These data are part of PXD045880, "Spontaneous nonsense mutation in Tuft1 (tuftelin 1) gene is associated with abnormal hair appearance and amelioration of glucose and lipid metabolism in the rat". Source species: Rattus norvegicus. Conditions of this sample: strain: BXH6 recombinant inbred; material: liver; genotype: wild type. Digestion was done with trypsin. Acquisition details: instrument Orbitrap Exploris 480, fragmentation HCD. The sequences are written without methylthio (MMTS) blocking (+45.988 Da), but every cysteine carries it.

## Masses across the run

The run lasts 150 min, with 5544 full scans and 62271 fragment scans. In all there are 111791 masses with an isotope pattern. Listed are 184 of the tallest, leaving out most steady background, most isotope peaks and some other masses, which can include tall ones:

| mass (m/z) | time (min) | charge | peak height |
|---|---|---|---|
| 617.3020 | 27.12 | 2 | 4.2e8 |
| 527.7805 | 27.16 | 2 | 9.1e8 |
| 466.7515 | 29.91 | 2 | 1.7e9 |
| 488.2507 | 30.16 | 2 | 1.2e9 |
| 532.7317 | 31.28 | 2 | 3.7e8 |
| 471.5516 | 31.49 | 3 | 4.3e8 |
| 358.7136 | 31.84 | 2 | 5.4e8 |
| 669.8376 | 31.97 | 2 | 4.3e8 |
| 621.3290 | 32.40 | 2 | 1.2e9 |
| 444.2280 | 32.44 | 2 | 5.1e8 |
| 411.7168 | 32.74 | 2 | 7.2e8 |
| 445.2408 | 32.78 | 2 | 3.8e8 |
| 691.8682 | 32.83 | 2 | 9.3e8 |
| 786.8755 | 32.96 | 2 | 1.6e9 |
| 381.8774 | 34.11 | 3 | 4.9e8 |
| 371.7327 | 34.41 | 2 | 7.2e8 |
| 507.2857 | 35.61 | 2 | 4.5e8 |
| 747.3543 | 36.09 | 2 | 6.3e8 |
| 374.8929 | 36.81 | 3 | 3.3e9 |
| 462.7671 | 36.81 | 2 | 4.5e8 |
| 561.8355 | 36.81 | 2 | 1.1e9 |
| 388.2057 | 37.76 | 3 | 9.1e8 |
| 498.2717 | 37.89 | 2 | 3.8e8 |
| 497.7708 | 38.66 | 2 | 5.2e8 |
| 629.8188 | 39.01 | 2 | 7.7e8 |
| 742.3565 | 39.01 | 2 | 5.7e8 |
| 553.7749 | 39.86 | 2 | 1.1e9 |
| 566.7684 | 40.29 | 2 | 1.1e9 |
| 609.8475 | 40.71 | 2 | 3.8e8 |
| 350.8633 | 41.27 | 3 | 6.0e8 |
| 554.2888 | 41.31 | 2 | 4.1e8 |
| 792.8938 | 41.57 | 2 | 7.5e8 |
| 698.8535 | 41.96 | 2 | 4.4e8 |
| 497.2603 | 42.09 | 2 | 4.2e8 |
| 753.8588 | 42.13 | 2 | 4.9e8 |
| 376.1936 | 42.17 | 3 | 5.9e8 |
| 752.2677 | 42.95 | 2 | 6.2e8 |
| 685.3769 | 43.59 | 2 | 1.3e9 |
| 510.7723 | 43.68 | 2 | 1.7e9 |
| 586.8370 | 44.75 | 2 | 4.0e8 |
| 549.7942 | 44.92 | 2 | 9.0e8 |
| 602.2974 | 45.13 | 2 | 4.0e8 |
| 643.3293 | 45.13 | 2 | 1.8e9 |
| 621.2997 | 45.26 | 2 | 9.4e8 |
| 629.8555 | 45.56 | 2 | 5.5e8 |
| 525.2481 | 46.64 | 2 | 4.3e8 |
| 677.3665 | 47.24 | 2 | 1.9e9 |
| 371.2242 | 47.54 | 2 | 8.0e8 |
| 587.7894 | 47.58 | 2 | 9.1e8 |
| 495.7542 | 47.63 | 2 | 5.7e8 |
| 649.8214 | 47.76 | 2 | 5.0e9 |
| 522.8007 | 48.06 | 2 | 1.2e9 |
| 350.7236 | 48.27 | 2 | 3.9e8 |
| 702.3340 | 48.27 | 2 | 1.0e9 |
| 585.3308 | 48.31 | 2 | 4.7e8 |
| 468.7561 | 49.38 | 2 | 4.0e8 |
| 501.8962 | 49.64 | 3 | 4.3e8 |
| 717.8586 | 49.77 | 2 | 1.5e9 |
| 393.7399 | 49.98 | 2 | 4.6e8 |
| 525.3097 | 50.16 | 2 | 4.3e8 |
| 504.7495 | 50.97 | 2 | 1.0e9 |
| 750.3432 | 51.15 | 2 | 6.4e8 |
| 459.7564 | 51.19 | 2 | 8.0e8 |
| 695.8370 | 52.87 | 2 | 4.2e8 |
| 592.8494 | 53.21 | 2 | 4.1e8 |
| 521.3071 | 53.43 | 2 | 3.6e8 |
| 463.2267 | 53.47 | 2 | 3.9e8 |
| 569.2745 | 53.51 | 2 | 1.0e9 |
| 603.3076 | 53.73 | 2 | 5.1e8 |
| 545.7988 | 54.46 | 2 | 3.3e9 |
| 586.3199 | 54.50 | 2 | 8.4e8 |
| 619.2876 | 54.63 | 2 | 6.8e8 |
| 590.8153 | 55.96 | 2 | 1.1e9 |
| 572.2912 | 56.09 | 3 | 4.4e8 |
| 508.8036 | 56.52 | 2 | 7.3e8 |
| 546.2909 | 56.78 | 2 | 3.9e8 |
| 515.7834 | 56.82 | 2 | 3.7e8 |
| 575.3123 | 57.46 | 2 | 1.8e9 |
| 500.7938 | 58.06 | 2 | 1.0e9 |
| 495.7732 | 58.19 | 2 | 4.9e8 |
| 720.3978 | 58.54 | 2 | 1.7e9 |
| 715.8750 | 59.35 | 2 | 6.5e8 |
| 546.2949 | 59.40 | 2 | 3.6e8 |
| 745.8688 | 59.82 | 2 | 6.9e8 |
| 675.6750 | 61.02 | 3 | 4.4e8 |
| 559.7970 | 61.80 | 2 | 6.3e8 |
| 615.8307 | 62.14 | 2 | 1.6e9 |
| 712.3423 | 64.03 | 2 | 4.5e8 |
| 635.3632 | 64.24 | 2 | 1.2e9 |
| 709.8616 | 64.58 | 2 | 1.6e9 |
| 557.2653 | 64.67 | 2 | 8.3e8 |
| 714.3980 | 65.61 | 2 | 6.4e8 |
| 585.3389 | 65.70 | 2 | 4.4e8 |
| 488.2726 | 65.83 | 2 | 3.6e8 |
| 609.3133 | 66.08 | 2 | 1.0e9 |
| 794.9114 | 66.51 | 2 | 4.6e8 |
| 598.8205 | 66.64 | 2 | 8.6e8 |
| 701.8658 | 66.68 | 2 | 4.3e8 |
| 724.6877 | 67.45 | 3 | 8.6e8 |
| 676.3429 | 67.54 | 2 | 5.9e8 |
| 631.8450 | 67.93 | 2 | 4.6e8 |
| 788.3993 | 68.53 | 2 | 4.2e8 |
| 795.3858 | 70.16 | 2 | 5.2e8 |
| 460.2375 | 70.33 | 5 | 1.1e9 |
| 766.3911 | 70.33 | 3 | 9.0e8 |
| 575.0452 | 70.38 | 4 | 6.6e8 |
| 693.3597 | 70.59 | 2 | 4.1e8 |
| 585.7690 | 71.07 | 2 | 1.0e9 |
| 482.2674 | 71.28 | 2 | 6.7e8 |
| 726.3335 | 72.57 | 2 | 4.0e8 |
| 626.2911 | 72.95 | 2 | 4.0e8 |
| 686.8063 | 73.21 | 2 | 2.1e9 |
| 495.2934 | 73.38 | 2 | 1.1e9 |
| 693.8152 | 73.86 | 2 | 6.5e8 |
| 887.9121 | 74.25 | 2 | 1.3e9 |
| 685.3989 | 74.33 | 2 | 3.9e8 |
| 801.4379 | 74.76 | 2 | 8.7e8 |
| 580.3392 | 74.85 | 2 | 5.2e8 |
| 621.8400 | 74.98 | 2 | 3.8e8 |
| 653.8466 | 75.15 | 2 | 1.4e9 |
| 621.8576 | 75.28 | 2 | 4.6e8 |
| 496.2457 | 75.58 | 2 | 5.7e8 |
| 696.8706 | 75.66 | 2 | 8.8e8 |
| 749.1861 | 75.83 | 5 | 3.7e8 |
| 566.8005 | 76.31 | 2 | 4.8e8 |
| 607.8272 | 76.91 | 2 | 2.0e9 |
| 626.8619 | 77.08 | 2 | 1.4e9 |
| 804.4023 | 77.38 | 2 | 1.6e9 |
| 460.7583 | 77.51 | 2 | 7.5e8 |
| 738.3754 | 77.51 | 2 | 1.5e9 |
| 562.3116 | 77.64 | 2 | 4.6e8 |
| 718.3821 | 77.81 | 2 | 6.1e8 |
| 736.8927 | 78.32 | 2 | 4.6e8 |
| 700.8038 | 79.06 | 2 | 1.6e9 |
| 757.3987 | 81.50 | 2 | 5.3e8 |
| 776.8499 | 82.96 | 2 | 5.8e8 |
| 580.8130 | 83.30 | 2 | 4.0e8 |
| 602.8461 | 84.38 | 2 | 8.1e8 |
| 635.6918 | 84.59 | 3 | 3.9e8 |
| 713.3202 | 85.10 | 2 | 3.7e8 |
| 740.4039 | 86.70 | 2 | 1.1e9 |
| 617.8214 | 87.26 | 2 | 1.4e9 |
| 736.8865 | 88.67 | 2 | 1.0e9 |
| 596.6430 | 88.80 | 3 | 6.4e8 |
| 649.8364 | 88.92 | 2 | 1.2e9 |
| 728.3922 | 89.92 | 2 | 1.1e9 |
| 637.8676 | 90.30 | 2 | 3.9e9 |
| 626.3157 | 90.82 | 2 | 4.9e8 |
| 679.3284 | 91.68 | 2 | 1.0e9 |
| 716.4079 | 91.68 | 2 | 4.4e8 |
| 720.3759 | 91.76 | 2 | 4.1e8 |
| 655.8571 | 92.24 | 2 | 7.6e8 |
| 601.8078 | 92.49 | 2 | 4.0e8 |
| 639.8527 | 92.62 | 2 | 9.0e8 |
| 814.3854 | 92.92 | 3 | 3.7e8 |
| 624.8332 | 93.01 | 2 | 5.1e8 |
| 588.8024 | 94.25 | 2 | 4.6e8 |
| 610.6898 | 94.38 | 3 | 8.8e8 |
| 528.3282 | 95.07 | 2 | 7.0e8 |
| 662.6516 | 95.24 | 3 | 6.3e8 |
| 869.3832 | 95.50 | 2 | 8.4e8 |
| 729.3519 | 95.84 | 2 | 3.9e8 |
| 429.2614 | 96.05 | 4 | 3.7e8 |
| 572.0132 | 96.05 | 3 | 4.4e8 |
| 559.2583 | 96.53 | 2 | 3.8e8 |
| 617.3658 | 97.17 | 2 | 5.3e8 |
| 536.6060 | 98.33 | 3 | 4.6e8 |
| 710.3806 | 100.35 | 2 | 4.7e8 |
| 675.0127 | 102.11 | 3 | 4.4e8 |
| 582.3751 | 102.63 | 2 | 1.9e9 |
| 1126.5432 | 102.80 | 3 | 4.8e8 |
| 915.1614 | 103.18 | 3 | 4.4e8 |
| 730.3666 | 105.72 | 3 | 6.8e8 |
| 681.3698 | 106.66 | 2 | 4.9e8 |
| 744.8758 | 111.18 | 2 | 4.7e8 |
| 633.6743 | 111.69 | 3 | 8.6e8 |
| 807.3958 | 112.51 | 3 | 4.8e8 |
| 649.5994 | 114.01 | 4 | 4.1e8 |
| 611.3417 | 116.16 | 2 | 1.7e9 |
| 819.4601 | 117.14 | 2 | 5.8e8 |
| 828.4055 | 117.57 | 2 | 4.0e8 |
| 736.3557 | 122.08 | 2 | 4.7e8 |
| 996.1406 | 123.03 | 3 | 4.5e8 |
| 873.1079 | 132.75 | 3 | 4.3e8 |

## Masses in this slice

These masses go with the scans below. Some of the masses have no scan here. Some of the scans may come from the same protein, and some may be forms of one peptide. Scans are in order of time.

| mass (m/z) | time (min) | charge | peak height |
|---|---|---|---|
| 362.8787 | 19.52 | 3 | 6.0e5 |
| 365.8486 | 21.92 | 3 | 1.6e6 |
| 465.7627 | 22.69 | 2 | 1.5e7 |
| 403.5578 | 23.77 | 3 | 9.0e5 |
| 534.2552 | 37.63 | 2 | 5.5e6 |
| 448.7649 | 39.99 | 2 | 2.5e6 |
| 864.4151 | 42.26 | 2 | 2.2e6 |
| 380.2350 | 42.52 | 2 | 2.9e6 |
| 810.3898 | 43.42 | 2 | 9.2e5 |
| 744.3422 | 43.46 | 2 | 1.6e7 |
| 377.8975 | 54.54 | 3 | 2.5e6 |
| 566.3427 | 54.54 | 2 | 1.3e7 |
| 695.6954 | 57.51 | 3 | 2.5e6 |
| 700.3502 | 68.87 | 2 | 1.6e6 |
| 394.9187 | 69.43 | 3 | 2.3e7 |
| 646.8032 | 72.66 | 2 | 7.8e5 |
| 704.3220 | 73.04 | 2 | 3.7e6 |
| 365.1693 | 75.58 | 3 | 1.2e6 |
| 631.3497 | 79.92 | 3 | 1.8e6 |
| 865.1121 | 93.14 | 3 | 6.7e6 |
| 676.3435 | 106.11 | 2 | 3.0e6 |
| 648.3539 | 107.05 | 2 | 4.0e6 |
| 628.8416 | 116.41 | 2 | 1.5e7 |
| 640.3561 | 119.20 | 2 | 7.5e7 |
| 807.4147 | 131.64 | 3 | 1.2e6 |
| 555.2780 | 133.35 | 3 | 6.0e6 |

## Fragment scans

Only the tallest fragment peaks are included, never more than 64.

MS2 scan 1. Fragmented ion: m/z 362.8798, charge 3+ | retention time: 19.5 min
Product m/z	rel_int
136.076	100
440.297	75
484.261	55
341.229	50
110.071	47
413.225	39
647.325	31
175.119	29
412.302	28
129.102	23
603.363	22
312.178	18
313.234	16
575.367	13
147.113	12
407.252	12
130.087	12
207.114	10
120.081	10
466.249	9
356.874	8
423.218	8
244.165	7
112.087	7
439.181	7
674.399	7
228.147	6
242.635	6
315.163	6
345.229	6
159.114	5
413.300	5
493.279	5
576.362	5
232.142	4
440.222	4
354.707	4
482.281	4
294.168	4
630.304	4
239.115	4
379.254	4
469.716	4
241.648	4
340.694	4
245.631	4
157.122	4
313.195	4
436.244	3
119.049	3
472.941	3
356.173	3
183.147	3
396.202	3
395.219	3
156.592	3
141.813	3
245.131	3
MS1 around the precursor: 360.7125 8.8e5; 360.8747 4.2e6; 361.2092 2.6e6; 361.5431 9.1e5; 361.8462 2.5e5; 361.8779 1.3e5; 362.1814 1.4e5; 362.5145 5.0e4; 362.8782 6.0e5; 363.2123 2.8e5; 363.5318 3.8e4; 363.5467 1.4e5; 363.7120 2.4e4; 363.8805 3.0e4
Fragment assignments: 175.119 is y1 | 312.178 is y2 | 156.592 is y2(2+) | 413.225 is y3 | 207.114 is y3(2+) | 484.261 is y4 | 242.635 is y4(2+) | 647.325 is y5 | 228.147 is b2 | 341.229 is b3 | 440.297 is b4 | 603.363 is b5 | 674.399 is b6 | 294.168 is y2-H2O | 395.219 is y3-H2O | 396.202 is y3-NH3 | 466.249 is y4-H2O | 630.304 is y5-NH3 | 315.163 is y5-H2O(2+) | 313.234 is a3 | 412.302 is a4 | 575.367 is a5 | 356.874 is parent-H2O(3+) | 239.115 is int(TH) | 110.071 is Imm-H | 112.087 is Imm-R-NH3 | 136.076 is Imm-Y
Putative peptide: RAIVYATHR (confidence 99%)
From: Proteasome subunit beta type-8 (Psmb8, P28064)

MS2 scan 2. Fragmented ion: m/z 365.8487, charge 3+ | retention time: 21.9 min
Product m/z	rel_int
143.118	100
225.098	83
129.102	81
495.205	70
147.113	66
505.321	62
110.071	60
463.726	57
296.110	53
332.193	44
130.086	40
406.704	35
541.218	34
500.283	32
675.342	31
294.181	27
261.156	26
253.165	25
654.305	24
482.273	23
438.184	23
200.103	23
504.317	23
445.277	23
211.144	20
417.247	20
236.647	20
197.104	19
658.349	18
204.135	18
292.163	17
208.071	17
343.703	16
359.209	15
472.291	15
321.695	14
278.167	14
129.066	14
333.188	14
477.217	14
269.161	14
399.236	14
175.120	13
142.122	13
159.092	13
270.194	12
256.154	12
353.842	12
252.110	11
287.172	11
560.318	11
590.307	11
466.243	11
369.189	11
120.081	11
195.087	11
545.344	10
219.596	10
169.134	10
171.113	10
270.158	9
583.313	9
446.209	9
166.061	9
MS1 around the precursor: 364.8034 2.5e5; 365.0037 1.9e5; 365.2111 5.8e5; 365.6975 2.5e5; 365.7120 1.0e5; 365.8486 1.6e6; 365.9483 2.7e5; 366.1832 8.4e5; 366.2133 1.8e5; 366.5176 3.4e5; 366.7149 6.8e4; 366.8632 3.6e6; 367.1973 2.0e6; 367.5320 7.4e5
Fragment assignments: 147.113 is y1 | 296.110 is y2 | 438.184 is y4 | 219.596 is y4(2+) | 495.205 is y5 | 270.194 is b2 | 399.236 is b3 | 500.283 is b4 | 658.349 is b6 | 129.102 is y1-H2O | 130.086 is y1-NH3 | 253.165 is b2-NH3 | 482.273 is b4-H2O | 292.163 is b5-H2O(2+) | 472.291 is a4 | 200.103 is int(GAA)
Putative peptide: LRETTGAACK (confidence 99%)
From: Glutathione S-transferase kappa 1 (Gstk1, P24473)

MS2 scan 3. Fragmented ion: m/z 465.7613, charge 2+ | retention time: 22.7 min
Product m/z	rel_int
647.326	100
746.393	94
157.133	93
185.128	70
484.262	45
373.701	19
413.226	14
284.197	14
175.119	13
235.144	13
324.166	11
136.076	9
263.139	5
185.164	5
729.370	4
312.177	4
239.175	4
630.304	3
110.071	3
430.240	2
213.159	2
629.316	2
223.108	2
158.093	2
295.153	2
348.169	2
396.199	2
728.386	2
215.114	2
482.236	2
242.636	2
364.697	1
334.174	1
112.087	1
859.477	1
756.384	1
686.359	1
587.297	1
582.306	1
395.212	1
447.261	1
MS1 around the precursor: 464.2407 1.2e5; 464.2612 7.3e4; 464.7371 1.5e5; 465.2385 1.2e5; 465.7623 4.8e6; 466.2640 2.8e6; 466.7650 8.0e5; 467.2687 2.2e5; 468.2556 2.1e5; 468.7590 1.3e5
Compared with scan 1, this peptide measures about 156.11 Da lighter. The peaks in common include scan 1's y1, y2, y3, y4, y4(2+) and y5. Shifted by that mass: scan 1's b5 to 447.261 (b4 here).
Fragment assignments: 175.119 is y1 | 312.177 is y2 | 413.226 is y3 | 484.262 is y4 | 242.636 is y4(2+) | 647.326 is y5 | 324.166 is y5(2+) | 746.393 is y6 | 373.701 is y6(2+) | 859.477 is y7 | 430.240 is y7(2+) | 185.128 is b2 | 284.197 is b3 | 447.261 is b4 | 158.093 is y1-NH3 | 295.153 is y2-NH3 | 395.212 is y3-H2O | 396.199 is y3-NH3 | 629.316 is y5-H2O | 630.304 is y5-NH3 | 728.386 is y6-H2O | 729.370 is y6-NH3 | 364.697 is y6-H2O(2+) | 157.133 is a2 | 185.164 is int(IV-CO) | 213.159 is int(IV) | 235.144 is int(VY-CO) | 263.139 is int(VY) | 334.174 is int(VYA) | 110.071 is Imm-H | 112.087 is Imm-R-NH3 | 136.076 is Imm-Y
Putative peptide: AIVYATHR (confidence 99%)
From: Proteasome subunit beta type-8 (Psmb8, P28064)

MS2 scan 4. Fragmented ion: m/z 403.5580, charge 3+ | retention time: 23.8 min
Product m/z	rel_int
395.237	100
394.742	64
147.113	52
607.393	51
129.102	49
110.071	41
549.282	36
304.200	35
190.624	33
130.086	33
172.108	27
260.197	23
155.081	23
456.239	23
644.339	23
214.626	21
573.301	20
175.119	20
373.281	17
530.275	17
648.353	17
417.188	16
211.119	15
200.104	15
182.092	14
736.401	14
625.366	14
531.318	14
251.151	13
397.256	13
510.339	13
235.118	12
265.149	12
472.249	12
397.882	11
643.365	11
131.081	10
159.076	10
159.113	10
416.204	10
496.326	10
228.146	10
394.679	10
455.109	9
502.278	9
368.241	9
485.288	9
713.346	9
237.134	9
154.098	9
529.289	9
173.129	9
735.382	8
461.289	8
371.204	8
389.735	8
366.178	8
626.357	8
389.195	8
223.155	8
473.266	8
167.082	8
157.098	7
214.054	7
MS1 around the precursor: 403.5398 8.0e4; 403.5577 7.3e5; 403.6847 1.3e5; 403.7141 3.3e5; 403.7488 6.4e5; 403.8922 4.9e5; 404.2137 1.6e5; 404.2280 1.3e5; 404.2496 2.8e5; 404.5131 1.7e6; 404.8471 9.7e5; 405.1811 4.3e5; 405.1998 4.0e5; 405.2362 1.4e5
Fragment assignments: 147.113 is y1 | 260.197 is y2 | 397.256 is y3 | 496.326 is y4 | 625.366 is y5 | 228.146 is b2 | 456.239 is b4 | 713.346 is b6 | 129.102 is y1-H2O | 130.086 is y1-NH3 | 736.401 is y6-NH3 | 211.119 is b2-NH3 | 154.098 is b3-H2O(2+) | 397.882 is parent-NH3(3+) | 366.178 is int(EVH) | 110.071 is Imm-H
Putative peptide: ARPMQEVHIK (confidence 99%)
From: C3H1-type domain-containing protein (Zc3h11a, A0ABK0LL44)
Apparently also in the isolation window: TM[Oxidation]GCLATTHSK/3 at m/z 404.51, with 371.204 is y3 | 455.109 is b4 | 472.249 is y4 | 573.301 is y5 | 644.339 is y6

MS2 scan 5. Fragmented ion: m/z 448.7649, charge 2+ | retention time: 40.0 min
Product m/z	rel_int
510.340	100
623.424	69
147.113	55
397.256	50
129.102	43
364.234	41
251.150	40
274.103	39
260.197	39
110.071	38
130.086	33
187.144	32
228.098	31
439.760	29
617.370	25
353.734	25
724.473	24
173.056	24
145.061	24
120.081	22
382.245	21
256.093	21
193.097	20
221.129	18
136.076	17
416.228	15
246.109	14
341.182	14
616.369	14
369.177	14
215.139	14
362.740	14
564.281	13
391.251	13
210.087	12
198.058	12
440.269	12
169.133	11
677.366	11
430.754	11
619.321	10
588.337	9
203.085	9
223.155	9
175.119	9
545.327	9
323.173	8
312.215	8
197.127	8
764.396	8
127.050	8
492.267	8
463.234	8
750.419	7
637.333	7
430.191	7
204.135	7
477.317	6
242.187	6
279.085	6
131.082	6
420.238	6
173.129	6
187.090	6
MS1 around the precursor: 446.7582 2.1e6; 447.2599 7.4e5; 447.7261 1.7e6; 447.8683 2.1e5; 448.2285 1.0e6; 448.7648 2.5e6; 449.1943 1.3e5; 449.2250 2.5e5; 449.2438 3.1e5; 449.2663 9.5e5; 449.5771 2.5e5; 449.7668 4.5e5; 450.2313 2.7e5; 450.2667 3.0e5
Fragment assignments: 147.113 is y1 | 260.197 is y2 | 397.256 is y3 | 510.340 is y4 | 623.424 is y5 | 312.215 is y5(2+) | 724.473 is y6 | 362.740 is y6(2+) | 391.251 is y7(2+) | 173.056 is b2 | 274.103 is b3 | 637.333 is b6 | 750.419 is b7 | 129.102 is y1-H2O | 130.086 is y1-NH3 | 242.187 is y2-H2O | 353.734 is y6-H2O(2+) | 382.245 is y7-H2O(2+) | 256.093 is b3-H2O | 369.177 is b4-H2O | 619.321 is b6-H2O | 145.061 is a2 | 246.109 is a3 | 439.760 is parent-H2O(2+) | 187.144 is int(TI-CO) | 197.127 is int(TI-H2O) | 215.139 is int(TI) | 223.155 is int(IH-CO) | 251.150 is int(IH) | 364.234 is int(IIH) | 477.317 is int(IIHL) | 110.071 is Imm-H
Putative peptide: DGTIIHLK (confidence 99%)
From: Tyrosine-protein phosphatase non-receptor type 6 (Ptpn6, P81718)

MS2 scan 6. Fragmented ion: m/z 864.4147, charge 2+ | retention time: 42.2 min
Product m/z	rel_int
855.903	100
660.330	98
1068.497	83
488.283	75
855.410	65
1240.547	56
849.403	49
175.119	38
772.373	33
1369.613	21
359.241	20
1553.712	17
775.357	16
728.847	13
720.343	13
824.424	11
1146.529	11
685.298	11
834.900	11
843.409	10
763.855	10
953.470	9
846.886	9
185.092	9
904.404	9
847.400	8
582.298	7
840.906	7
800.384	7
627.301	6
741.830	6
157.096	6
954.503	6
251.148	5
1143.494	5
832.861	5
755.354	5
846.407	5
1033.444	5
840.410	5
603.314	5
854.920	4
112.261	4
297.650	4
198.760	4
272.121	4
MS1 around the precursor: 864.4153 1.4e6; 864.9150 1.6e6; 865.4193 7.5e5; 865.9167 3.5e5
Fragment assignments: 175.119 is y1 | 359.241 is y3 | 488.283 is y4 | 603.314 is y5 | 660.330 is y6 | 775.357 is y7 | 904.404 is y8 | 1033.444 is y9 | 1146.529 is y10 | 728.847 is y13(2+) | 772.373 is y14(2+) | 185.092 is b2 | 272.121 is b3 | 582.298 is b6 | 824.424 is b8 | 953.470 is b9 | 1068.497 is b10 | 1240.547 is b12 | 685.298 is b13(2+) | 1553.712 is b15 | 720.343 is y13-NH3(2+) | 763.855 is y14-NH3(2+) | 157.096 is a2 | 855.410 is parent-H2O(2+) | 855.903 is parent-NH3(2+)
Putative peptide: SPSPGRLEEDGDELAR (confidence 99%)
From: Oxygen-dependent coproporphyrinogen-III oxidase, mitochondrial (Cpox, Q3B7D0)

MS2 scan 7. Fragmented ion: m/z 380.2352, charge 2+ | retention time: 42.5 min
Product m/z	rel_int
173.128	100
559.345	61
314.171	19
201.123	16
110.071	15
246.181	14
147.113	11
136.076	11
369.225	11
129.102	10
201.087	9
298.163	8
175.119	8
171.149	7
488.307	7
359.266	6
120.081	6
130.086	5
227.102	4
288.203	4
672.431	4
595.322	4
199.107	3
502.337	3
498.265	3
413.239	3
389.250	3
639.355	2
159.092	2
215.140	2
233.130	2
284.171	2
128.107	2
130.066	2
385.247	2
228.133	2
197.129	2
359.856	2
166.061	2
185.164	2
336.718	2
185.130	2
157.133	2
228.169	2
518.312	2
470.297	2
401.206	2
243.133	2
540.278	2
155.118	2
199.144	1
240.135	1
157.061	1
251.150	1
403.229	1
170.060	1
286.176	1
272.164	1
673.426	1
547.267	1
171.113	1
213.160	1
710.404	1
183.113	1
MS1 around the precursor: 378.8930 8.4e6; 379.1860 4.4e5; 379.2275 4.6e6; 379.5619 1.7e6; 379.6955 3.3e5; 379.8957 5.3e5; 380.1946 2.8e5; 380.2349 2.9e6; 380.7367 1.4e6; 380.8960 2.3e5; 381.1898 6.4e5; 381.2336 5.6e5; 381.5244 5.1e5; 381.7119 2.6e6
Fragment assignments: 147.113 is y1 | 246.181 is y2 | 359.266 is y3 | 488.307 is y4 | 559.345 is y5 | 672.431 is y6 | 336.718 is y6(2+) | 201.123 is b2 | 272.164 is b3 | 401.206 is b4 | 129.102 is y1-H2O | 130.086 is y1-NH3 | 228.169 is y2-H2O | 470.297 is y4-H2O | 183.113 is b2-H2O | 173.128 is a2 | 157.133 is int(LA-CO) | 185.130 is int(LA) | 185.164 is int(IV-CO) | 201.087 is int(AE) | 213.160 is int(IV) | 215.140 is int(EI-CO) | 243.133 is int(EI) | 314.171 is int(LAE) | 413.239 is int(AEIV)
Putative peptide: SLAEIVK (confidence 99%)
From: V-type proton ATPase subunit C 1 (Atp6v1c1, Q5FVI6)

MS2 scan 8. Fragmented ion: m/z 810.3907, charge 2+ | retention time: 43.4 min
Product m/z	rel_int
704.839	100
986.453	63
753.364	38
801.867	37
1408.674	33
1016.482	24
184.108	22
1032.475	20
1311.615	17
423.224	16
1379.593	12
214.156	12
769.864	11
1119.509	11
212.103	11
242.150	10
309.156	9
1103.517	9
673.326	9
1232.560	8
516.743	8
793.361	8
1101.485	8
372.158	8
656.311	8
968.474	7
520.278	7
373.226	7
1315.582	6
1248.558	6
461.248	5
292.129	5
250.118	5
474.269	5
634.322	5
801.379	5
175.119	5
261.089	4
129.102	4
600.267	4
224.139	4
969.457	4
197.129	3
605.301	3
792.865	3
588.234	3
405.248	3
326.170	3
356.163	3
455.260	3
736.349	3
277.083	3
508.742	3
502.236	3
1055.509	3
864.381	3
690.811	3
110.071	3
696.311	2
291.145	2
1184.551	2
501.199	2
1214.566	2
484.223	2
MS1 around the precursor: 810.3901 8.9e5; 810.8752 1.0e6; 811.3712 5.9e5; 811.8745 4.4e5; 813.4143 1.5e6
Fragment assignments: 175.119 is y1 | 461.248 is y4 | 673.326 is y6 | 986.453 is y9 | 1101.485 is y10 | 1214.566 is y11 | 1311.615 is y12 | 656.311 is y12(2+) | 1408.674 is y13 | 704.839 is y13(2+) | 753.364 is y14(2+) | 212.103 is b2 | 309.156 is b3 | 634.322 is b6 | 291.145 is b3-H2O | 292.129 is b3-NH3 | 184.108 is a2 | 801.379 is parent-H2O(2+) | 801.867 is parent-NH3(2+) | 326.170 is int(PLD) | 405.248 is int(PPPL) | 423.224 is int(PPLD) | 520.278 is int(PPPLD)
Putative peptide: NPPPLDPSEPDNTAR (confidence 99%)
From: Lipoyl synthase, mitochondrial (Lias, Q5XIH4)

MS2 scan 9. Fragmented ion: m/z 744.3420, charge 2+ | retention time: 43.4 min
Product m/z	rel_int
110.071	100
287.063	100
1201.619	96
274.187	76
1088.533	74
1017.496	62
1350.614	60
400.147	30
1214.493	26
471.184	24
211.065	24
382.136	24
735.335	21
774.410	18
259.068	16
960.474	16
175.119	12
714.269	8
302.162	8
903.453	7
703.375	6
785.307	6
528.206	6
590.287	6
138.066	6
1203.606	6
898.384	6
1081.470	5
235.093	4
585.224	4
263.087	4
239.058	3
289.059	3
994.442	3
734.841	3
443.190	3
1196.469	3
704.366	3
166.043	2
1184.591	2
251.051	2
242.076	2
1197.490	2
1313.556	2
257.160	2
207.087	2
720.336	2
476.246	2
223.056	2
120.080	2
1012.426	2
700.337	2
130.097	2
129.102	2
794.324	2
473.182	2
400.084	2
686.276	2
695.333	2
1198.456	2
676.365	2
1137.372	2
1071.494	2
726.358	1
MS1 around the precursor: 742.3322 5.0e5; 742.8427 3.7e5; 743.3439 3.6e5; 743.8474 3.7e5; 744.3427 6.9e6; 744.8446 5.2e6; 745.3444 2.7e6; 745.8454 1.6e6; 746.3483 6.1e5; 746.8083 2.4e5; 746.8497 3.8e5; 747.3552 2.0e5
Fragment assignments: 175.119 is y1 | 274.187 is y2 | 476.246 is y4 | 590.287 is y5 | 703.375 is y6 | 774.410 is y7 | 903.453 is y8 | 960.474 is y9 | 1017.496 is y10 | 1088.533 is y11 | 1201.619 is y12 | 1350.614 is y13 | 287.063 is b2 | 400.147 is b3 | 471.184 is b4 | 528.206 is b5 | 585.224 is b6 | 714.269 is b7 | 785.307 is b8 | 898.384 is b9 | 1012.426 is b10 | 1214.493 is b12 | 1313.556 is b13 | 257.160 is y2-NH3 | 1184.591 is y12-NH3 | 382.136 is b3-H2O | 259.068 is a2 | 443.190 is a4 | 686.276 is a7 | 735.335 is parent-H2O(2+) | 235.093 is int(CL-CO) | 263.087 is int(CL) | 110.071 is Imm-H
Putative peptide: HCLAGGEALNSDVR (confidence 99%)
From: Acyl-coenzyme A synthetase ACSM5, mitochondrial (Acsm5, Q6AYT9)

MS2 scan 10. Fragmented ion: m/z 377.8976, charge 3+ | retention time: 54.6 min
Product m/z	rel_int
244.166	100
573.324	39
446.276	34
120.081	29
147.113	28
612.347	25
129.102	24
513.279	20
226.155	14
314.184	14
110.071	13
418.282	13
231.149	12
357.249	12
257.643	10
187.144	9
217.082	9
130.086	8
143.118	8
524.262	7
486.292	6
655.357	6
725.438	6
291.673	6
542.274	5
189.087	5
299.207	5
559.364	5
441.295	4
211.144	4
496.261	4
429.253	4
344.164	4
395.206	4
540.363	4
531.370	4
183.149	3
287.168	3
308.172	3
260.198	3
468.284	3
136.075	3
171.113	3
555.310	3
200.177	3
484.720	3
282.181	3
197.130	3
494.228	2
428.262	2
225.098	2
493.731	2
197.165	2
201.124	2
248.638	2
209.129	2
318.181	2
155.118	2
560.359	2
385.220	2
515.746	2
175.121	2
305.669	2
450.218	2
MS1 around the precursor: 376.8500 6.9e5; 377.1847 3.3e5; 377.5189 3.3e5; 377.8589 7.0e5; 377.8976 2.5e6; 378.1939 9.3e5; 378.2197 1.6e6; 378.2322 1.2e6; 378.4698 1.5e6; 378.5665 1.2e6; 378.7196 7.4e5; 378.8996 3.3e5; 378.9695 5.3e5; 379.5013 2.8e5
Fragment assignments: 147.113 is y1 | 244.166 is y2 | 357.249 is y3 | 486.292 is y4 | 573.324 is y5 | 287.168 is y5(2+) | 299.207 is b3 | 446.276 is b4 | 559.364 is b5 | 129.102 is y1-H2O | 130.086 is y1-NH3 | 226.155 is y2-H2O | 468.284 is y4-H2O | 555.310 is y5-H2O | 211.144 is b2-NH3 | 282.181 is b3-NH3 | 428.262 is b4-H2O | 429.253 is b4-NH3 | 200.177 is a2 | 418.282 is a4 | 143.118 is int(VA-CO) | 171.113 is int(VA) | 189.087 is int(SE-CO) | 201.124 is int(IS) | 217.082 is int(SE) | 318.181 is int(VAF) | 120.081 is Imm-F
Putative peptide: KVAFISELPK (confidence 99%)
From: Acyl-coenzyme A synthetase ACSM5, mitochondrial (Acsm5, Q6AYT9)

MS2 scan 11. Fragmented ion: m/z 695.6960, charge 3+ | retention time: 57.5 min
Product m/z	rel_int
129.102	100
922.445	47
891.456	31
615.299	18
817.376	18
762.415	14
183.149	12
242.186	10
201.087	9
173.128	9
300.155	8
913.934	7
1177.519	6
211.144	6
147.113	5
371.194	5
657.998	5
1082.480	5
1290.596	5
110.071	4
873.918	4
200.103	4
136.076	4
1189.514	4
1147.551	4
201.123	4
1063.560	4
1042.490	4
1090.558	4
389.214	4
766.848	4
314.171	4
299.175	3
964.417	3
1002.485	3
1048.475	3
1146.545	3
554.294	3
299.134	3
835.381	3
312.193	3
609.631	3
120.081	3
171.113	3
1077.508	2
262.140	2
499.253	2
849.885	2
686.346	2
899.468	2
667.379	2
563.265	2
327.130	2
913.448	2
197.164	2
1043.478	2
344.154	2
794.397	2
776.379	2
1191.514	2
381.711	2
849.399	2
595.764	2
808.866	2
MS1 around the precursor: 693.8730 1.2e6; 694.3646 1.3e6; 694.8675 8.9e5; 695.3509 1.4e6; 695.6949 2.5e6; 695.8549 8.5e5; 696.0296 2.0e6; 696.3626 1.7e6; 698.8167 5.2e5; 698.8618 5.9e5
Fragment assignments: 147.113 is y1 | 389.214 is y3 | 762.415 is y6 | 381.711 is y6(2+) | 899.468 is y7 | 1048.475 is y8 | 1177.519 is y9 | 1290.596 is y10 | 766.848 is y12(2+) | 817.376 is y13(2+) | 873.918 is y14(2+) | 922.445 is y15(2+) | 615.299 is y15(3+) | 657.998 is y16(3+) | 242.186 is b2 | 129.102 is y1-H2O | 808.866 is y13-NH3(2+) | 913.448 is y15-H2O(2+) | 913.934 is y15-NH3(2+) | 312.193 is int(PIT) | 344.154 is int(TNQ) | 371.194 is int(QIE) | 554.294 is int(PITNQ) | 667.379 is int(PITNQI) | 110.071 is Imm-H | 136.076 is Imm-Y
Putative peptide: IKPITNQIECHPYLNQK (confidence 99%)
From: 1,5-anhydro-D-fructose reductase (Akr1e2, Q5U1Y4)

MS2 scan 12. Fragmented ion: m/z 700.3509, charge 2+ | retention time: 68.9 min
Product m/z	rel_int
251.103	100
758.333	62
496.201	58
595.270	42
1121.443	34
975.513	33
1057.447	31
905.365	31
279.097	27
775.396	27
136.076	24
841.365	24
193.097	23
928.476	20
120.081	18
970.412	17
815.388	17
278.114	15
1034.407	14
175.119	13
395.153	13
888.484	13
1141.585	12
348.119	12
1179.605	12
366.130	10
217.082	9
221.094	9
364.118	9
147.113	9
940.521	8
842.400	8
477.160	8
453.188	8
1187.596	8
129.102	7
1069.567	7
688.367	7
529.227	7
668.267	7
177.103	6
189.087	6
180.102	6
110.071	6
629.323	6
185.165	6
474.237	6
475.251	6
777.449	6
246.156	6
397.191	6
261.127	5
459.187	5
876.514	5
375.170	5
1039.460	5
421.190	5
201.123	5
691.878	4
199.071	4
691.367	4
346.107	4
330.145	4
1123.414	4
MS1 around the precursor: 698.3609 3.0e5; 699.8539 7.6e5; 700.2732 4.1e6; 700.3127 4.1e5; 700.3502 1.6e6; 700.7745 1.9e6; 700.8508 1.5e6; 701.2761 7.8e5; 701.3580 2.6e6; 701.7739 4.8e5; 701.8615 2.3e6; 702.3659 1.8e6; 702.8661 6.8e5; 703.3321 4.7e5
Fragment assignments: 147.113 is y1 | 475.251 is y4 | 688.367 is y6 | 775.396 is y7 | 888.484 is y8 | 975.513 is y9 | 1179.605 is y11 | 221.094 is b2 | 278.114 is b3 | 129.102 is y1-H2O | 201.123 is y2-NH3 | 193.097 is a2 | 120.081 is Imm-F | 136.076 is Imm-Y
Putative peptide: GYGFSLSNVEQAK (confidence 99%)
From: Cytochrome P450 2A2 (Cyp2a2, P15149)
Apparently also in the isolation window: DYSEM[Oxidation]YVTCAR/2 at m/z 700.27, with 175.119 is y1 | 246.156 is y2 | 279.097 is b2 | 366.130 is b3 | 395.153 is y3 | 496.201 is y4 | 595.270 is y5 | 758.333 is y6 | 905.365 is y7 | 1034.407 is y8 | 1121.443 is y9

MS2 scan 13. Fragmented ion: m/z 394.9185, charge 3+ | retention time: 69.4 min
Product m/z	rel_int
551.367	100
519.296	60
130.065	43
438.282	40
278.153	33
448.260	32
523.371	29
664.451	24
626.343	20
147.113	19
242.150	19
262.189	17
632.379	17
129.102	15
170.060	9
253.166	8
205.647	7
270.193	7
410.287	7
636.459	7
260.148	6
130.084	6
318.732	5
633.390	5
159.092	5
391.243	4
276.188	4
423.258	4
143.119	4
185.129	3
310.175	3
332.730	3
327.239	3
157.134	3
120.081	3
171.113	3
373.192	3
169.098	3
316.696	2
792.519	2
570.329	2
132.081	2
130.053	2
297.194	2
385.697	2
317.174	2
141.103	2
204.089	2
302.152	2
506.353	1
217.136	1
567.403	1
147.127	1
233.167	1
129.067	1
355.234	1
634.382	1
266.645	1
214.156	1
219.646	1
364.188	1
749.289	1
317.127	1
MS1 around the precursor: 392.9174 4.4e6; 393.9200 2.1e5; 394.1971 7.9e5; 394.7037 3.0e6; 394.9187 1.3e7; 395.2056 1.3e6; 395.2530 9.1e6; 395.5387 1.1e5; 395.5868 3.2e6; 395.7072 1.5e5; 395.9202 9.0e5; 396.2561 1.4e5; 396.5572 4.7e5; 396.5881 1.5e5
Fragment assignments: 147.113 is y1 | 278.153 is y2 | 391.243 is y3 | 448.260 is y4 | 519.296 is y5 | 260.148 is y5(2+) | 632.379 is y6 | 316.696 is y6(2+) | 270.193 is b2 | 438.282 is b4 | 219.646 is b4(2+) | 551.367 is b5 | 276.188 is b5(2+) | 664.451 is b6 | 332.730 is b6(2+) | 792.519 is b8 | 129.102 is y1-H2O | 130.084 is y1-NH3 | 253.166 is b2-NH3 | 410.287 is a4 | 523.371 is a5 | 636.459 is a6 | 129.067 is int(AG) | 141.103 is int(PA-CO) | 143.119 is int(GI-CO) | 157.134 is int(AL-CO) | 169.098 is int(PA) | 171.113 is int(GI) | 185.129 is int(AL) | 242.150 is int(LAG) | 302.152 is int(GIM) | 355.234 is int(LLAG) | 373.192 is int(AGIM)
Putative peptide: LRPALLAGIMK (confidence 99%)
From: Glutathione S-transferase kappa 1 (Gstk1, P24473)

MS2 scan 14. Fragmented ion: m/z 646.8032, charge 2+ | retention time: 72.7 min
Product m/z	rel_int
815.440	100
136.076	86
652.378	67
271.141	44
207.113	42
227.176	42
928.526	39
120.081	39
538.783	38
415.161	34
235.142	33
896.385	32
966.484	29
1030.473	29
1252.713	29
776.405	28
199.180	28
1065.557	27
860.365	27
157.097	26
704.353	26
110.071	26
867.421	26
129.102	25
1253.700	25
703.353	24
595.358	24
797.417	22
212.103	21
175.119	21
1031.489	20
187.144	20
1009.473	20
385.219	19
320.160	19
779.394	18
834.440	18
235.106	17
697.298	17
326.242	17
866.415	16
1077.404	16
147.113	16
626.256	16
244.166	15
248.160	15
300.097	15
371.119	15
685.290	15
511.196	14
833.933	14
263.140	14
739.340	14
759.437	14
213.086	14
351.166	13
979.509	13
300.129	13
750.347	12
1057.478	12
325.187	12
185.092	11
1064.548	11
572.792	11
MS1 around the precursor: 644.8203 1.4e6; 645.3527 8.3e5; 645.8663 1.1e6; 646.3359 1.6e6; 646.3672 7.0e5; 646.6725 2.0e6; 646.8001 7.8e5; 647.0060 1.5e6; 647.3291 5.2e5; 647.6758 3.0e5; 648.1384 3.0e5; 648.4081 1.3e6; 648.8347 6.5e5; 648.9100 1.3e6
Fragment assignments: 147.113 is y1 | 511.196 is y4 | 697.298 is y6 | 860.365 is y7 | 1030.473 is y9 | 263.140 is b2 | 320.160 is b3 | 129.102 is y1-H2O | 235.142 is a2 | 136.076 is Imm-Y
Putative peptide: VYGLYSVTNCK (confidence 99%)
From: Tyrosine-protein phosphatase non-receptor type 6 (Ptpn6, P81718)

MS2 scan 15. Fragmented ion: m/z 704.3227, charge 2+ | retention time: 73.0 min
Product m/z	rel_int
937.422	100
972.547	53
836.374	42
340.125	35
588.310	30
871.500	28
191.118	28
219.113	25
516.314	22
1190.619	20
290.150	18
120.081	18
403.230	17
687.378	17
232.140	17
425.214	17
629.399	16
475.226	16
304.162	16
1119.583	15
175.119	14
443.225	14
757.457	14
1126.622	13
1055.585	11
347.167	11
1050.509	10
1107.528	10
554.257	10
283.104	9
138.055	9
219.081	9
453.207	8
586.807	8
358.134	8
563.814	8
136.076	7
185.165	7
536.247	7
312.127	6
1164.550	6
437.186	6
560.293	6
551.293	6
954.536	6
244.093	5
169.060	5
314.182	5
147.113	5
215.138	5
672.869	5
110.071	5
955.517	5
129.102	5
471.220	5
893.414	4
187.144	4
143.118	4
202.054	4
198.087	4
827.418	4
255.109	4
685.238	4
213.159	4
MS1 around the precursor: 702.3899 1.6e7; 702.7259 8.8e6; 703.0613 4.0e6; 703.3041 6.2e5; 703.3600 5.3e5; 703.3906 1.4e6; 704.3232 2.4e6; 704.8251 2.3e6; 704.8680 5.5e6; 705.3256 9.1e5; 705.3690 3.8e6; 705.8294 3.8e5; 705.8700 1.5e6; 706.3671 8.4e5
Fragment assignments: 175.119 is y1 | 232.140 is y2 | 347.167 is y3 | 475.226 is y4 | 588.310 is y5 | 687.378 is y6 | 836.374 is y7 | 937.422 is y8 | 1050.509 is y9 | 1107.528 is y10 | 1164.550 is y11 | 244.093 is b3 | 358.134 is b5 | 471.220 is b6 | 169.060 is b2-H2O | 283.104 is b4-H2O | 340.125 is b5-H2O | 453.207 is b6-H2O | 554.257 is b7-H2O | 443.225 is a6 | 185.165 is int(VL-CO) | 187.144 is int(IT-CO) | 213.159 is int(VL) | 215.138 is int(IT)
Putative peptide: EGGGGITCVLQDGR (confidence 99%)
From: Oxygen-dependent coproporphyrinogen-III oxidase, mitochondrial (Cpox, Q3B7D0)
Apparently also in the isolation window: AFAM[Oxidation]TNQILVER/2 at m/z 704.87, with 219.113 is b2 | 290.150 is b3 | 304.162 is y2 | 403.230 is y3 | 437.186 is b4 | 516.314 is y4 | 629.399 is y5 | 757.457 is y6 | 871.500 is y7 | 893.414 is b8 | 972.547 is y8 | 1119.583 is y9 | 1190.619 is y10

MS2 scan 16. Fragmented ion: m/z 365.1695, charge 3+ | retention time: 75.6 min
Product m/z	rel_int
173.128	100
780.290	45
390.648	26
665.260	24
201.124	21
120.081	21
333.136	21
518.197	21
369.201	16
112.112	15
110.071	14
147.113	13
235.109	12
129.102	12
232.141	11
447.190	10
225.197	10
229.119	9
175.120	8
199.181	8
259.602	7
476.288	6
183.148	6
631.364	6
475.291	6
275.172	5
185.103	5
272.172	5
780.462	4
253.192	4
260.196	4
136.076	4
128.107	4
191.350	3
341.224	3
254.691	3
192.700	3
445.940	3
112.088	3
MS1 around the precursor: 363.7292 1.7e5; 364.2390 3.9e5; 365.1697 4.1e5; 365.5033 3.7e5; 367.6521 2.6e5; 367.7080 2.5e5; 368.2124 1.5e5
Fragment assignments: 175.120 is y1 | 232.141 is y2 | 369.201 is y3 | 185.103 is y3(2+) | 518.197 is y4 | 259.602 is y4(2+) | 665.260 is y5 | 333.136 is y5(2+) | 780.290 is y6 | 390.648 is y6(2+) | 447.190 is y7(2+) | 201.124 is b2 | 173.128 is a2 | 229.119 is int(ID) | 110.071 is Imm-H | 112.088 is Imm-R-NH3 | 120.081 is Imm-F
Putative peptide: SLIDFCHGR (confidence 99%)
From: 1,5-anhydro-D-fructose reductase (Akr1e2, Q5U1Y4)

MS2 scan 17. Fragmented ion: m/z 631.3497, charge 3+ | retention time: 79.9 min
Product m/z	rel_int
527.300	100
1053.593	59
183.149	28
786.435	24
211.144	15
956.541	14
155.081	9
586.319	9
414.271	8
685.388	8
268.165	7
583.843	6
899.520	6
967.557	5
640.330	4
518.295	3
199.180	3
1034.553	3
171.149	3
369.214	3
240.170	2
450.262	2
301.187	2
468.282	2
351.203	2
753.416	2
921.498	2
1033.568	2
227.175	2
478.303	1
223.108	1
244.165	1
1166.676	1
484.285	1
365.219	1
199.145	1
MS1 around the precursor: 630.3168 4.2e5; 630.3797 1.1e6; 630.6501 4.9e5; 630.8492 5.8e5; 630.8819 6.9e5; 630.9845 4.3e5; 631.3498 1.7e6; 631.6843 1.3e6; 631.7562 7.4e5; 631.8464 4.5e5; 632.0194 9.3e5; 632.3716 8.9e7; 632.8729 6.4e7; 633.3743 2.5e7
Fragment assignments: 967.557 is y8 | 484.285 is y8(2+) | 199.145 is b2 | 753.416 is y6-H2O | 171.149 is a2
Putative peptide: VVGAWDPTVPVEEIKPR (confidence 60%)
From: Glutathione peroxidase (Gpx7, A0A8I6ARN0), if the peptide is right

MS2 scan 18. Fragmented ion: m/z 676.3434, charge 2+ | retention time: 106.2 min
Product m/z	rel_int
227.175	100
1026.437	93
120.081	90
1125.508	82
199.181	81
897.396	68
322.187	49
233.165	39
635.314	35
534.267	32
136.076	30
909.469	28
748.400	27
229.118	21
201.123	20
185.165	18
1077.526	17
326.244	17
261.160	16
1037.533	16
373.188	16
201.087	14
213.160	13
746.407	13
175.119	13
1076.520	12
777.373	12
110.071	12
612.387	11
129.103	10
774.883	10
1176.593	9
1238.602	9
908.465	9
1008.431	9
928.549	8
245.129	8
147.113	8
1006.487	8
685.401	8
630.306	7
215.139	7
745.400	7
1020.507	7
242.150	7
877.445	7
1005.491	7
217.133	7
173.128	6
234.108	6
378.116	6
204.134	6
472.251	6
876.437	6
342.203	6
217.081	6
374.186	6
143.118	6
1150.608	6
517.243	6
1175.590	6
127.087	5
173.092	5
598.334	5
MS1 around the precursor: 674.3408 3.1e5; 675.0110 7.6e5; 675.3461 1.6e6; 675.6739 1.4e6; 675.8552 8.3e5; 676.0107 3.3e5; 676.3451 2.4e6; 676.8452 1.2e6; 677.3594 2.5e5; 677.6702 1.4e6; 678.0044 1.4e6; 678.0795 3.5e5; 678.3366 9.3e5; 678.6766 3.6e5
Fragment assignments: 175.119 is y1 | 322.187 is y2 | 534.267 is y4 | 635.314 is y5 | 748.400 is y6 | 897.396 is y7 | 1026.437 is y8 | 1125.508 is y9 | 1238.602 is y10 | 227.175 is b2 | 326.244 is b3 | 517.243 is y4-NH3 | 1008.431 is y8-H2O | 199.181 is a2 | 185.165 is int(LV-CO) | 201.123 is int(VE-CO) | 213.160 is int(LV) | 215.139 is int(LT) | 229.118 is int(VE) | 342.203 is int(LVE) | 378.116 is int(VEC) | 120.081 is Imm-F
Putative peptide: ILVECLTPDFR (confidence 99%)
From: Lipoyl synthase, mitochondrial (Lias, Q5XIH4)

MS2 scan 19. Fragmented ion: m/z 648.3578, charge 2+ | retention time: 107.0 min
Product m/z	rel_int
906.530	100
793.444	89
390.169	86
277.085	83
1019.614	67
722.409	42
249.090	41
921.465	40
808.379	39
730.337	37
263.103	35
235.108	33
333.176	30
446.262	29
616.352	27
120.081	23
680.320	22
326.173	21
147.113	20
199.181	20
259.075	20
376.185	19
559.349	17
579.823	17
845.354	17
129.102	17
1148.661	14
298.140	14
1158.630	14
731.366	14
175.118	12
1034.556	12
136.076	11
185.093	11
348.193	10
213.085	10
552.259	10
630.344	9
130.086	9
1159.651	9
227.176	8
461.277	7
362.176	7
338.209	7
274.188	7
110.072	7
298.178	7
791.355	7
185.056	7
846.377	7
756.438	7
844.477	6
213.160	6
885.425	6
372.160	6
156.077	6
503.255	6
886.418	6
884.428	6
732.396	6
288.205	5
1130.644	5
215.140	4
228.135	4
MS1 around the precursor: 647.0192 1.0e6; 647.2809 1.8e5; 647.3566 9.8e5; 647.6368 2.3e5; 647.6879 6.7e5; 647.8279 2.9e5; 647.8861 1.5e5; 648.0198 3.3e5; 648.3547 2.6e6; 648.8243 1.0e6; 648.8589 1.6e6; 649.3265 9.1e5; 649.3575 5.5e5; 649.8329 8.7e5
Fragment assignments: 147.113 is y1 | 333.176 is y3 | 446.262 is y4 | 559.349 is y5 | 722.409 is y6 | 793.444 is y7 | 906.530 is y8 | 1019.614 is y9 | 1148.661 is y10 | 277.085 is b2 | 390.169 is b3 | 503.255 is b4 | 129.102 is y1-H2O | 130.086 is y1-NH3 | 1130.644 is y10-H2O | 213.085 is b2-CH4SO | 259.075 is b2-H2O | 326.173 is b3-CH4SO | 372.160 is b3-H2O | 249.090 is a2 | 362.176 is a3 | 616.352 is parent-CH4SO(2+) | 199.181 is int(LL-CO) | 227.176 is int(LL) | 235.108 is int(AY) | 348.193 is int(LAY) | 461.277 is int(LLAY) | 136.076 is Imm-Y
Putative peptide: M[Oxidation]ELLAYLLGEK (confidence 90%)
From: Glutathione S-transferase kappa 1 (Gstk1, P24473)

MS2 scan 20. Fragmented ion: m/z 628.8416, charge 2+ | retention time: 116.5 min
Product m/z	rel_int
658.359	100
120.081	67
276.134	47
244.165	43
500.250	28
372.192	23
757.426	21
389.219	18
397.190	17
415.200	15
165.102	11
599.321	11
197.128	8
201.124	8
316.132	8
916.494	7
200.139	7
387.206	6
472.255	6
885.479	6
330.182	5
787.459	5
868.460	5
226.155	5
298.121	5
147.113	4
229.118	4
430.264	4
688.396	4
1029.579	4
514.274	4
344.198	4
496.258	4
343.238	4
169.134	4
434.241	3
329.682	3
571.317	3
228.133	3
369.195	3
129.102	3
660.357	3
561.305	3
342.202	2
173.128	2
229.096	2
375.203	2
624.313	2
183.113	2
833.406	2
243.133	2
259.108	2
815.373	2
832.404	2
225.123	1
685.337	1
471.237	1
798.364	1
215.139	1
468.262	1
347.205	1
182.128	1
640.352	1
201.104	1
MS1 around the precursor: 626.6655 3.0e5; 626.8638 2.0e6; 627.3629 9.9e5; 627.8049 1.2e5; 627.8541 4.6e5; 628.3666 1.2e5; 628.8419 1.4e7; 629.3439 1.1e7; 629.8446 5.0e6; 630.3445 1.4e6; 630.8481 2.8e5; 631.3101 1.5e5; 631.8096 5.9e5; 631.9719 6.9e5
Fragment assignments: 147.113 is y1 | 244.165 is y2 | 343.238 is y3 | 430.264 is y4 | 561.305 is y5 | 658.359 is y6 | 329.682 is y6(2+) | 757.426 is y7 | 885.479 is y8 | 225.123 is b2 | 372.192 is b3 | 500.250 is b4 | 599.321 is b5 | 129.102 is y1-H2O | 226.155 is y2-H2O | 640.352 is y6-H2O | 868.460 is y8-NH3 | 434.241 is y8-H2O(2+) | 197.128 is a2 | 344.198 is a3 | 472.255 is a4 | 200.139 is int(QV-CO) | 228.133 is int(QV) | 276.134 is int(FQ) | 298.121 is int(PMS-H2O) | 316.132 is int(PMS) | 375.203 is int(FQV) | 389.219 is int(LFQ) | 415.200 is int(VPMS) | 120.081 is Imm-F
Putative peptide: [Gln->pyro-Glu]-QLFQVPMSVPK (confidence 99%)
From: Glutathione S-transferase kappa 1 (Gstk1, P24473)
Apparently also in the isolation window: DLLEVADILEK/2 at m/z 629.35, with 229.118 is b2 | 342.202 is b3 | 787.459 is y7 | 916.494 is y8 | 1029.579 is y9

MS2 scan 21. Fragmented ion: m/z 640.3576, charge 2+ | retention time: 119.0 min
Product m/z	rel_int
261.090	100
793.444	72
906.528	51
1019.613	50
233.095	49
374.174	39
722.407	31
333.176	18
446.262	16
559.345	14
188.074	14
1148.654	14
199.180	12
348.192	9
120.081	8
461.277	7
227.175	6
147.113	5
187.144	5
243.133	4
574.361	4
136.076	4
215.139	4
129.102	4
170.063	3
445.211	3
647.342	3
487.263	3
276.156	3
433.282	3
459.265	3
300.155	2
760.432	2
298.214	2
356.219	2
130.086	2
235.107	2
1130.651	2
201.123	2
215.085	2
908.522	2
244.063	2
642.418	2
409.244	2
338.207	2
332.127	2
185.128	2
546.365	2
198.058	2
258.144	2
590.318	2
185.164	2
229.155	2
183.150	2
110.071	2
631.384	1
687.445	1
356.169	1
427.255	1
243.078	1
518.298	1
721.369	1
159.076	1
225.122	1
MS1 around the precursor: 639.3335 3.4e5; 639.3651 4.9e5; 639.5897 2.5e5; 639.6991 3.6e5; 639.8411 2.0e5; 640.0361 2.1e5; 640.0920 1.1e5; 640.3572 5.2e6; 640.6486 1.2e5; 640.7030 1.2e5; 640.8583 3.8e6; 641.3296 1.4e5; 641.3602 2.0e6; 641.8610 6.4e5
Relative to scan 19, this peptide measures about 16.00 Da lighter. The peaks in common include that scan's y3, y4, y5, y6, y7, y8, y9 and y10. Moved by the same mass: scan 19's b2 to 261.090, b3 to 374.174, b4 to 487.263.
Fragment assignments: 147.113 is y1 | 276.156 is y2 | 333.176 is y3 | 446.262 is y4 | 559.345 is y5 | 722.407 is y6 | 793.444 is y7 | 906.528 is y8 | 1019.613 is y9 | 1148.654 is y10 | 261.090 is b2 | 374.174 is b3 | 487.263 is b4 | 129.102 is y1-H2O | 130.086 is y1-NH3 | 258.144 is y2-H2O | 1130.651 is y10-H2O | 243.078 is b2-H2O | 233.095 is a2 | 459.265 is a4 | 185.128 is int(LA) | 199.180 is int(LL-CO) | 215.139 is int(EL-CO) | 225.122 is int(EL-H2O) | 227.175 is int(LL) | 235.107 is int(AY) | 243.133 is int(EL) | 298.214 is int(LLA) | 300.155 is int(LGE) | 338.207 is int(ELL-H2O) | 348.192 is int(LAY) | 356.219 is int(ELL) | 427.255 is int(ELLA) | 461.277 is int(LLAY) | 136.076 is Imm-Y
Putative peptide: MELLAYLLGEK (confidence 99%)
From: Glutathione S-transferase kappa 1 (Gstk1, P24473)

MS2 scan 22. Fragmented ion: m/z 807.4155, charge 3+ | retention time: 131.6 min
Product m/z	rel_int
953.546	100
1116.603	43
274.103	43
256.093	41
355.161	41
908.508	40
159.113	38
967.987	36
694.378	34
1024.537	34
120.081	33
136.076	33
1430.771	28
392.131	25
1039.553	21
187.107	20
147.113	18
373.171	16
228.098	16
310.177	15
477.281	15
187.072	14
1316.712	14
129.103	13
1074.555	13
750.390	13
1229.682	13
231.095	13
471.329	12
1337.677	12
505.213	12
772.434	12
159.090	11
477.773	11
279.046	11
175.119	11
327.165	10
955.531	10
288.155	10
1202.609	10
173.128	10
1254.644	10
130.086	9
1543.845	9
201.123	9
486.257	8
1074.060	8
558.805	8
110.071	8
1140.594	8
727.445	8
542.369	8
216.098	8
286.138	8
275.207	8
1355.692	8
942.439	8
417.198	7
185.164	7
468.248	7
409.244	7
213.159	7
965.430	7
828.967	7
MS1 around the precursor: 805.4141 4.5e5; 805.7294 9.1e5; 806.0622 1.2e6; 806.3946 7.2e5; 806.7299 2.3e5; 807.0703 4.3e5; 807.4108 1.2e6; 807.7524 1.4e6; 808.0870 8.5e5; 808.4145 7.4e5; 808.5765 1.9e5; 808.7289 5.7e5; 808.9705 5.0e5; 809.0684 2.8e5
Fragment assignments: 147.113 is y1 | 275.207 is y2 | 471.329 is y4 | 542.369 is y5 | 727.445 is y7 | 953.546 is y9 | 477.281 is y9(2+) | 1116.603 is y10 | 558.805 is y10(2+) | 1229.682 is y11 | 1316.712 is y12 | 1430.771 is y13 | 1543.845 is y14 | 772.434 is y14(2+) | 828.967 is y15(2+) | 967.987 is y17(2+) | 1024.537 is y18(2+) | 1074.060 is y19(2+) | 274.103 is b3 | 373.171 is b4 | 486.257 is b5 | 129.103 is y1-H2O | 130.086 is y1-NH3 | 256.093 is b3-H2O | 355.161 is b4-H2O | 468.248 is b5-H2O | 173.128 is int(TV-CO) | 185.164 is int(VL-CO) | 187.072 is int(EG) | 201.123 is int(TV) | 213.159 is int(VL) | 279.046 is int(CE) | 392.131 is int(LCE) | 505.213 is int(LCEL) | 136.076 is Imm-Y | 1074.555 is y19(2+)+i
Putative peptide: DGTVLCELINSLYPEGQAPVKK (confidence 99%)
From: Transgelin-2 (Tagln2, Q5XFX0)

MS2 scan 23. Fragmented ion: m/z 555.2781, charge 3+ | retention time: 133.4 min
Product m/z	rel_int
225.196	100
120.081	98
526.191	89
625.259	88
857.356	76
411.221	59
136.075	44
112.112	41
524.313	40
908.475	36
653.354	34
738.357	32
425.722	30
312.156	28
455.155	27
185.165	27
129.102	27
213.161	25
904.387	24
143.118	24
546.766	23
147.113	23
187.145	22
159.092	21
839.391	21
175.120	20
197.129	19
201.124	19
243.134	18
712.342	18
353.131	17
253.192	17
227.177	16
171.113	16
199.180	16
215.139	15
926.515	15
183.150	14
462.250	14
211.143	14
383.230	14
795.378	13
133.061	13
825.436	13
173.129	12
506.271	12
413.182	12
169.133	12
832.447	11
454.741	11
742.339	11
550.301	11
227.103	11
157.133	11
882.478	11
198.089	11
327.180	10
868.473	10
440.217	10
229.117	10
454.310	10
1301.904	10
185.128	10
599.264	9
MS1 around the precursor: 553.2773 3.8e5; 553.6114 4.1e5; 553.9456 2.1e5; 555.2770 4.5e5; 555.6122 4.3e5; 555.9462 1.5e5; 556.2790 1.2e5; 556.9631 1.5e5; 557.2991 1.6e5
Fragment assignments: 175.120 is y1 | 455.155 is y3 | 526.191 is y4 | 625.259 is y5 | 839.391 is y7 | 211.143 is b2 | 712.342 is b5 | 825.436 is b6 | 183.150 is a2 | 413.182 is int(PEW) | 599.264 is int(PEWW) | 159.092 is Imm-W
Putative peptide: LPEWWLTIVACMR (confidence 99%)
From: Acyl-coenzyme A synthetase ACSM5, mitochondrial (Acsm5, Q6AYT9)

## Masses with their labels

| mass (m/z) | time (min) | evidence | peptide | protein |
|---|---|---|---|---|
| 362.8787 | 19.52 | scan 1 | RAIVYATHR | Psmb8 |
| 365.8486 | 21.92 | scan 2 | LRETTGAACK | Gstk1 |
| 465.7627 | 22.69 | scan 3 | AIVYATHR | Psmb8 |
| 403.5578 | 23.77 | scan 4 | ARPMQEVHIK | Zc3h11a |
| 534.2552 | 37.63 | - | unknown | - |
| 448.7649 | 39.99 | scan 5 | DGTIIHLK | Ptpn6 |
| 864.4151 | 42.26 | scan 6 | SPSPGRLEEDGDELAR | Cpox |
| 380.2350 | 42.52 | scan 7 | SLAEIVK | Atp6v1c1 |
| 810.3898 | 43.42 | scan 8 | NPPPLDPSEPDNTAR | Lias |
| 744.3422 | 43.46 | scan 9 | HCLAGGEALNSDVR | Acsm5 |
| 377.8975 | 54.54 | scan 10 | KVAFISELPK | Acsm5 |
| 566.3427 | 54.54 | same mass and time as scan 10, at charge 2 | KVAFISELPK | Acsm5 |
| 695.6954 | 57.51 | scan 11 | IKPITNQIECHPYLNQK | Akr1e2 |
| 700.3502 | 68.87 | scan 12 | GYGFSLSNVEQAK | Cyp2a2 |
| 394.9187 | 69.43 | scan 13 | LRPALLAGIMK | Gstk1 |
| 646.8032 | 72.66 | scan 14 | VYGLYSVTNCK | Ptpn6 |
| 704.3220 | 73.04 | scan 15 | EGGGGITCVLQDGR | Cpox |
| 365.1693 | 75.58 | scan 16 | SLIDFCHGR | Akr1e2 |
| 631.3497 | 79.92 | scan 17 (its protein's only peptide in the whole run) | VVGAWDPTVPVEEIKPR (uncertain) | Gpx7, if the peptide is right (rests on one peptide) |
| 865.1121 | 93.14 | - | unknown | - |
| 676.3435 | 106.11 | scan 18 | ILVECLTPDFR | Lias |
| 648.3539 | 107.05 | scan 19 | M[Oxidation]ELLAYLLGEK | Gstk1 |
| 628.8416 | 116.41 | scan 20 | [Gln->pyro-Glu]-QLFQVPMSVPK | Gstk1 |
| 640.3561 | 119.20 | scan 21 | MELLAYLLGEK | Gstk1 |
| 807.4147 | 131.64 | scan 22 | DGTVLCELINSLYPEGQAPVKK | Tagln2 |
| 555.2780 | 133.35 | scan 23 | LPEWWLTIVACMR | Acsm5 |

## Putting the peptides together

- Scans 1 and 3: 2 peptides of Proteasome subunit beta type-8 (Psmb8, P28064). These scans cover residues 230-238 of its 276 residues.
- Scans 2, 13, 19, 20 and 21: 4 peptides of Glutathione S-transferase kappa 1 (Gstk1, P24473). These scans cover residues 39-49, 75-85, 168-177 and 203-213 of its 226 residues.
- Scans 5 and 14: 2 peptides of Tyrosine-protein phosphatase non-receptor type 6 (Ptpn6, P81718). These scans cover residues 92-99 and 375-385 of its 613 residues.
- Scans 6 and 15: 2 peptides of Oxygen-dependent coproporphyrinogen-III oxidase, mitochondrial (Cpox, Q3B7D0). These scans cover residues 99-114 and 174-187 of its 443 residues.
- Scans 8 and 18: 2 peptides of Lipoyl synthase, mitochondrial (Lias, Q5XIH4). These scans cover residues 150-164 and 206-216 of its 373 residues.
- Scans 9, 10 and 23: 3 peptides of Acyl-coenzyme A synthetase ACSM5, mitochondrial (Acsm5, Q6AYT9). These scans cover residues 124-136, 341-354 and 551-560 of its 578 residues.
- Scans 11 and 16: 2 peptides of 1,5-anhydro-D-fructose reductase (Akr1e2, Q5U1Y4). These scans cover residues 169-194 of its 301 residues.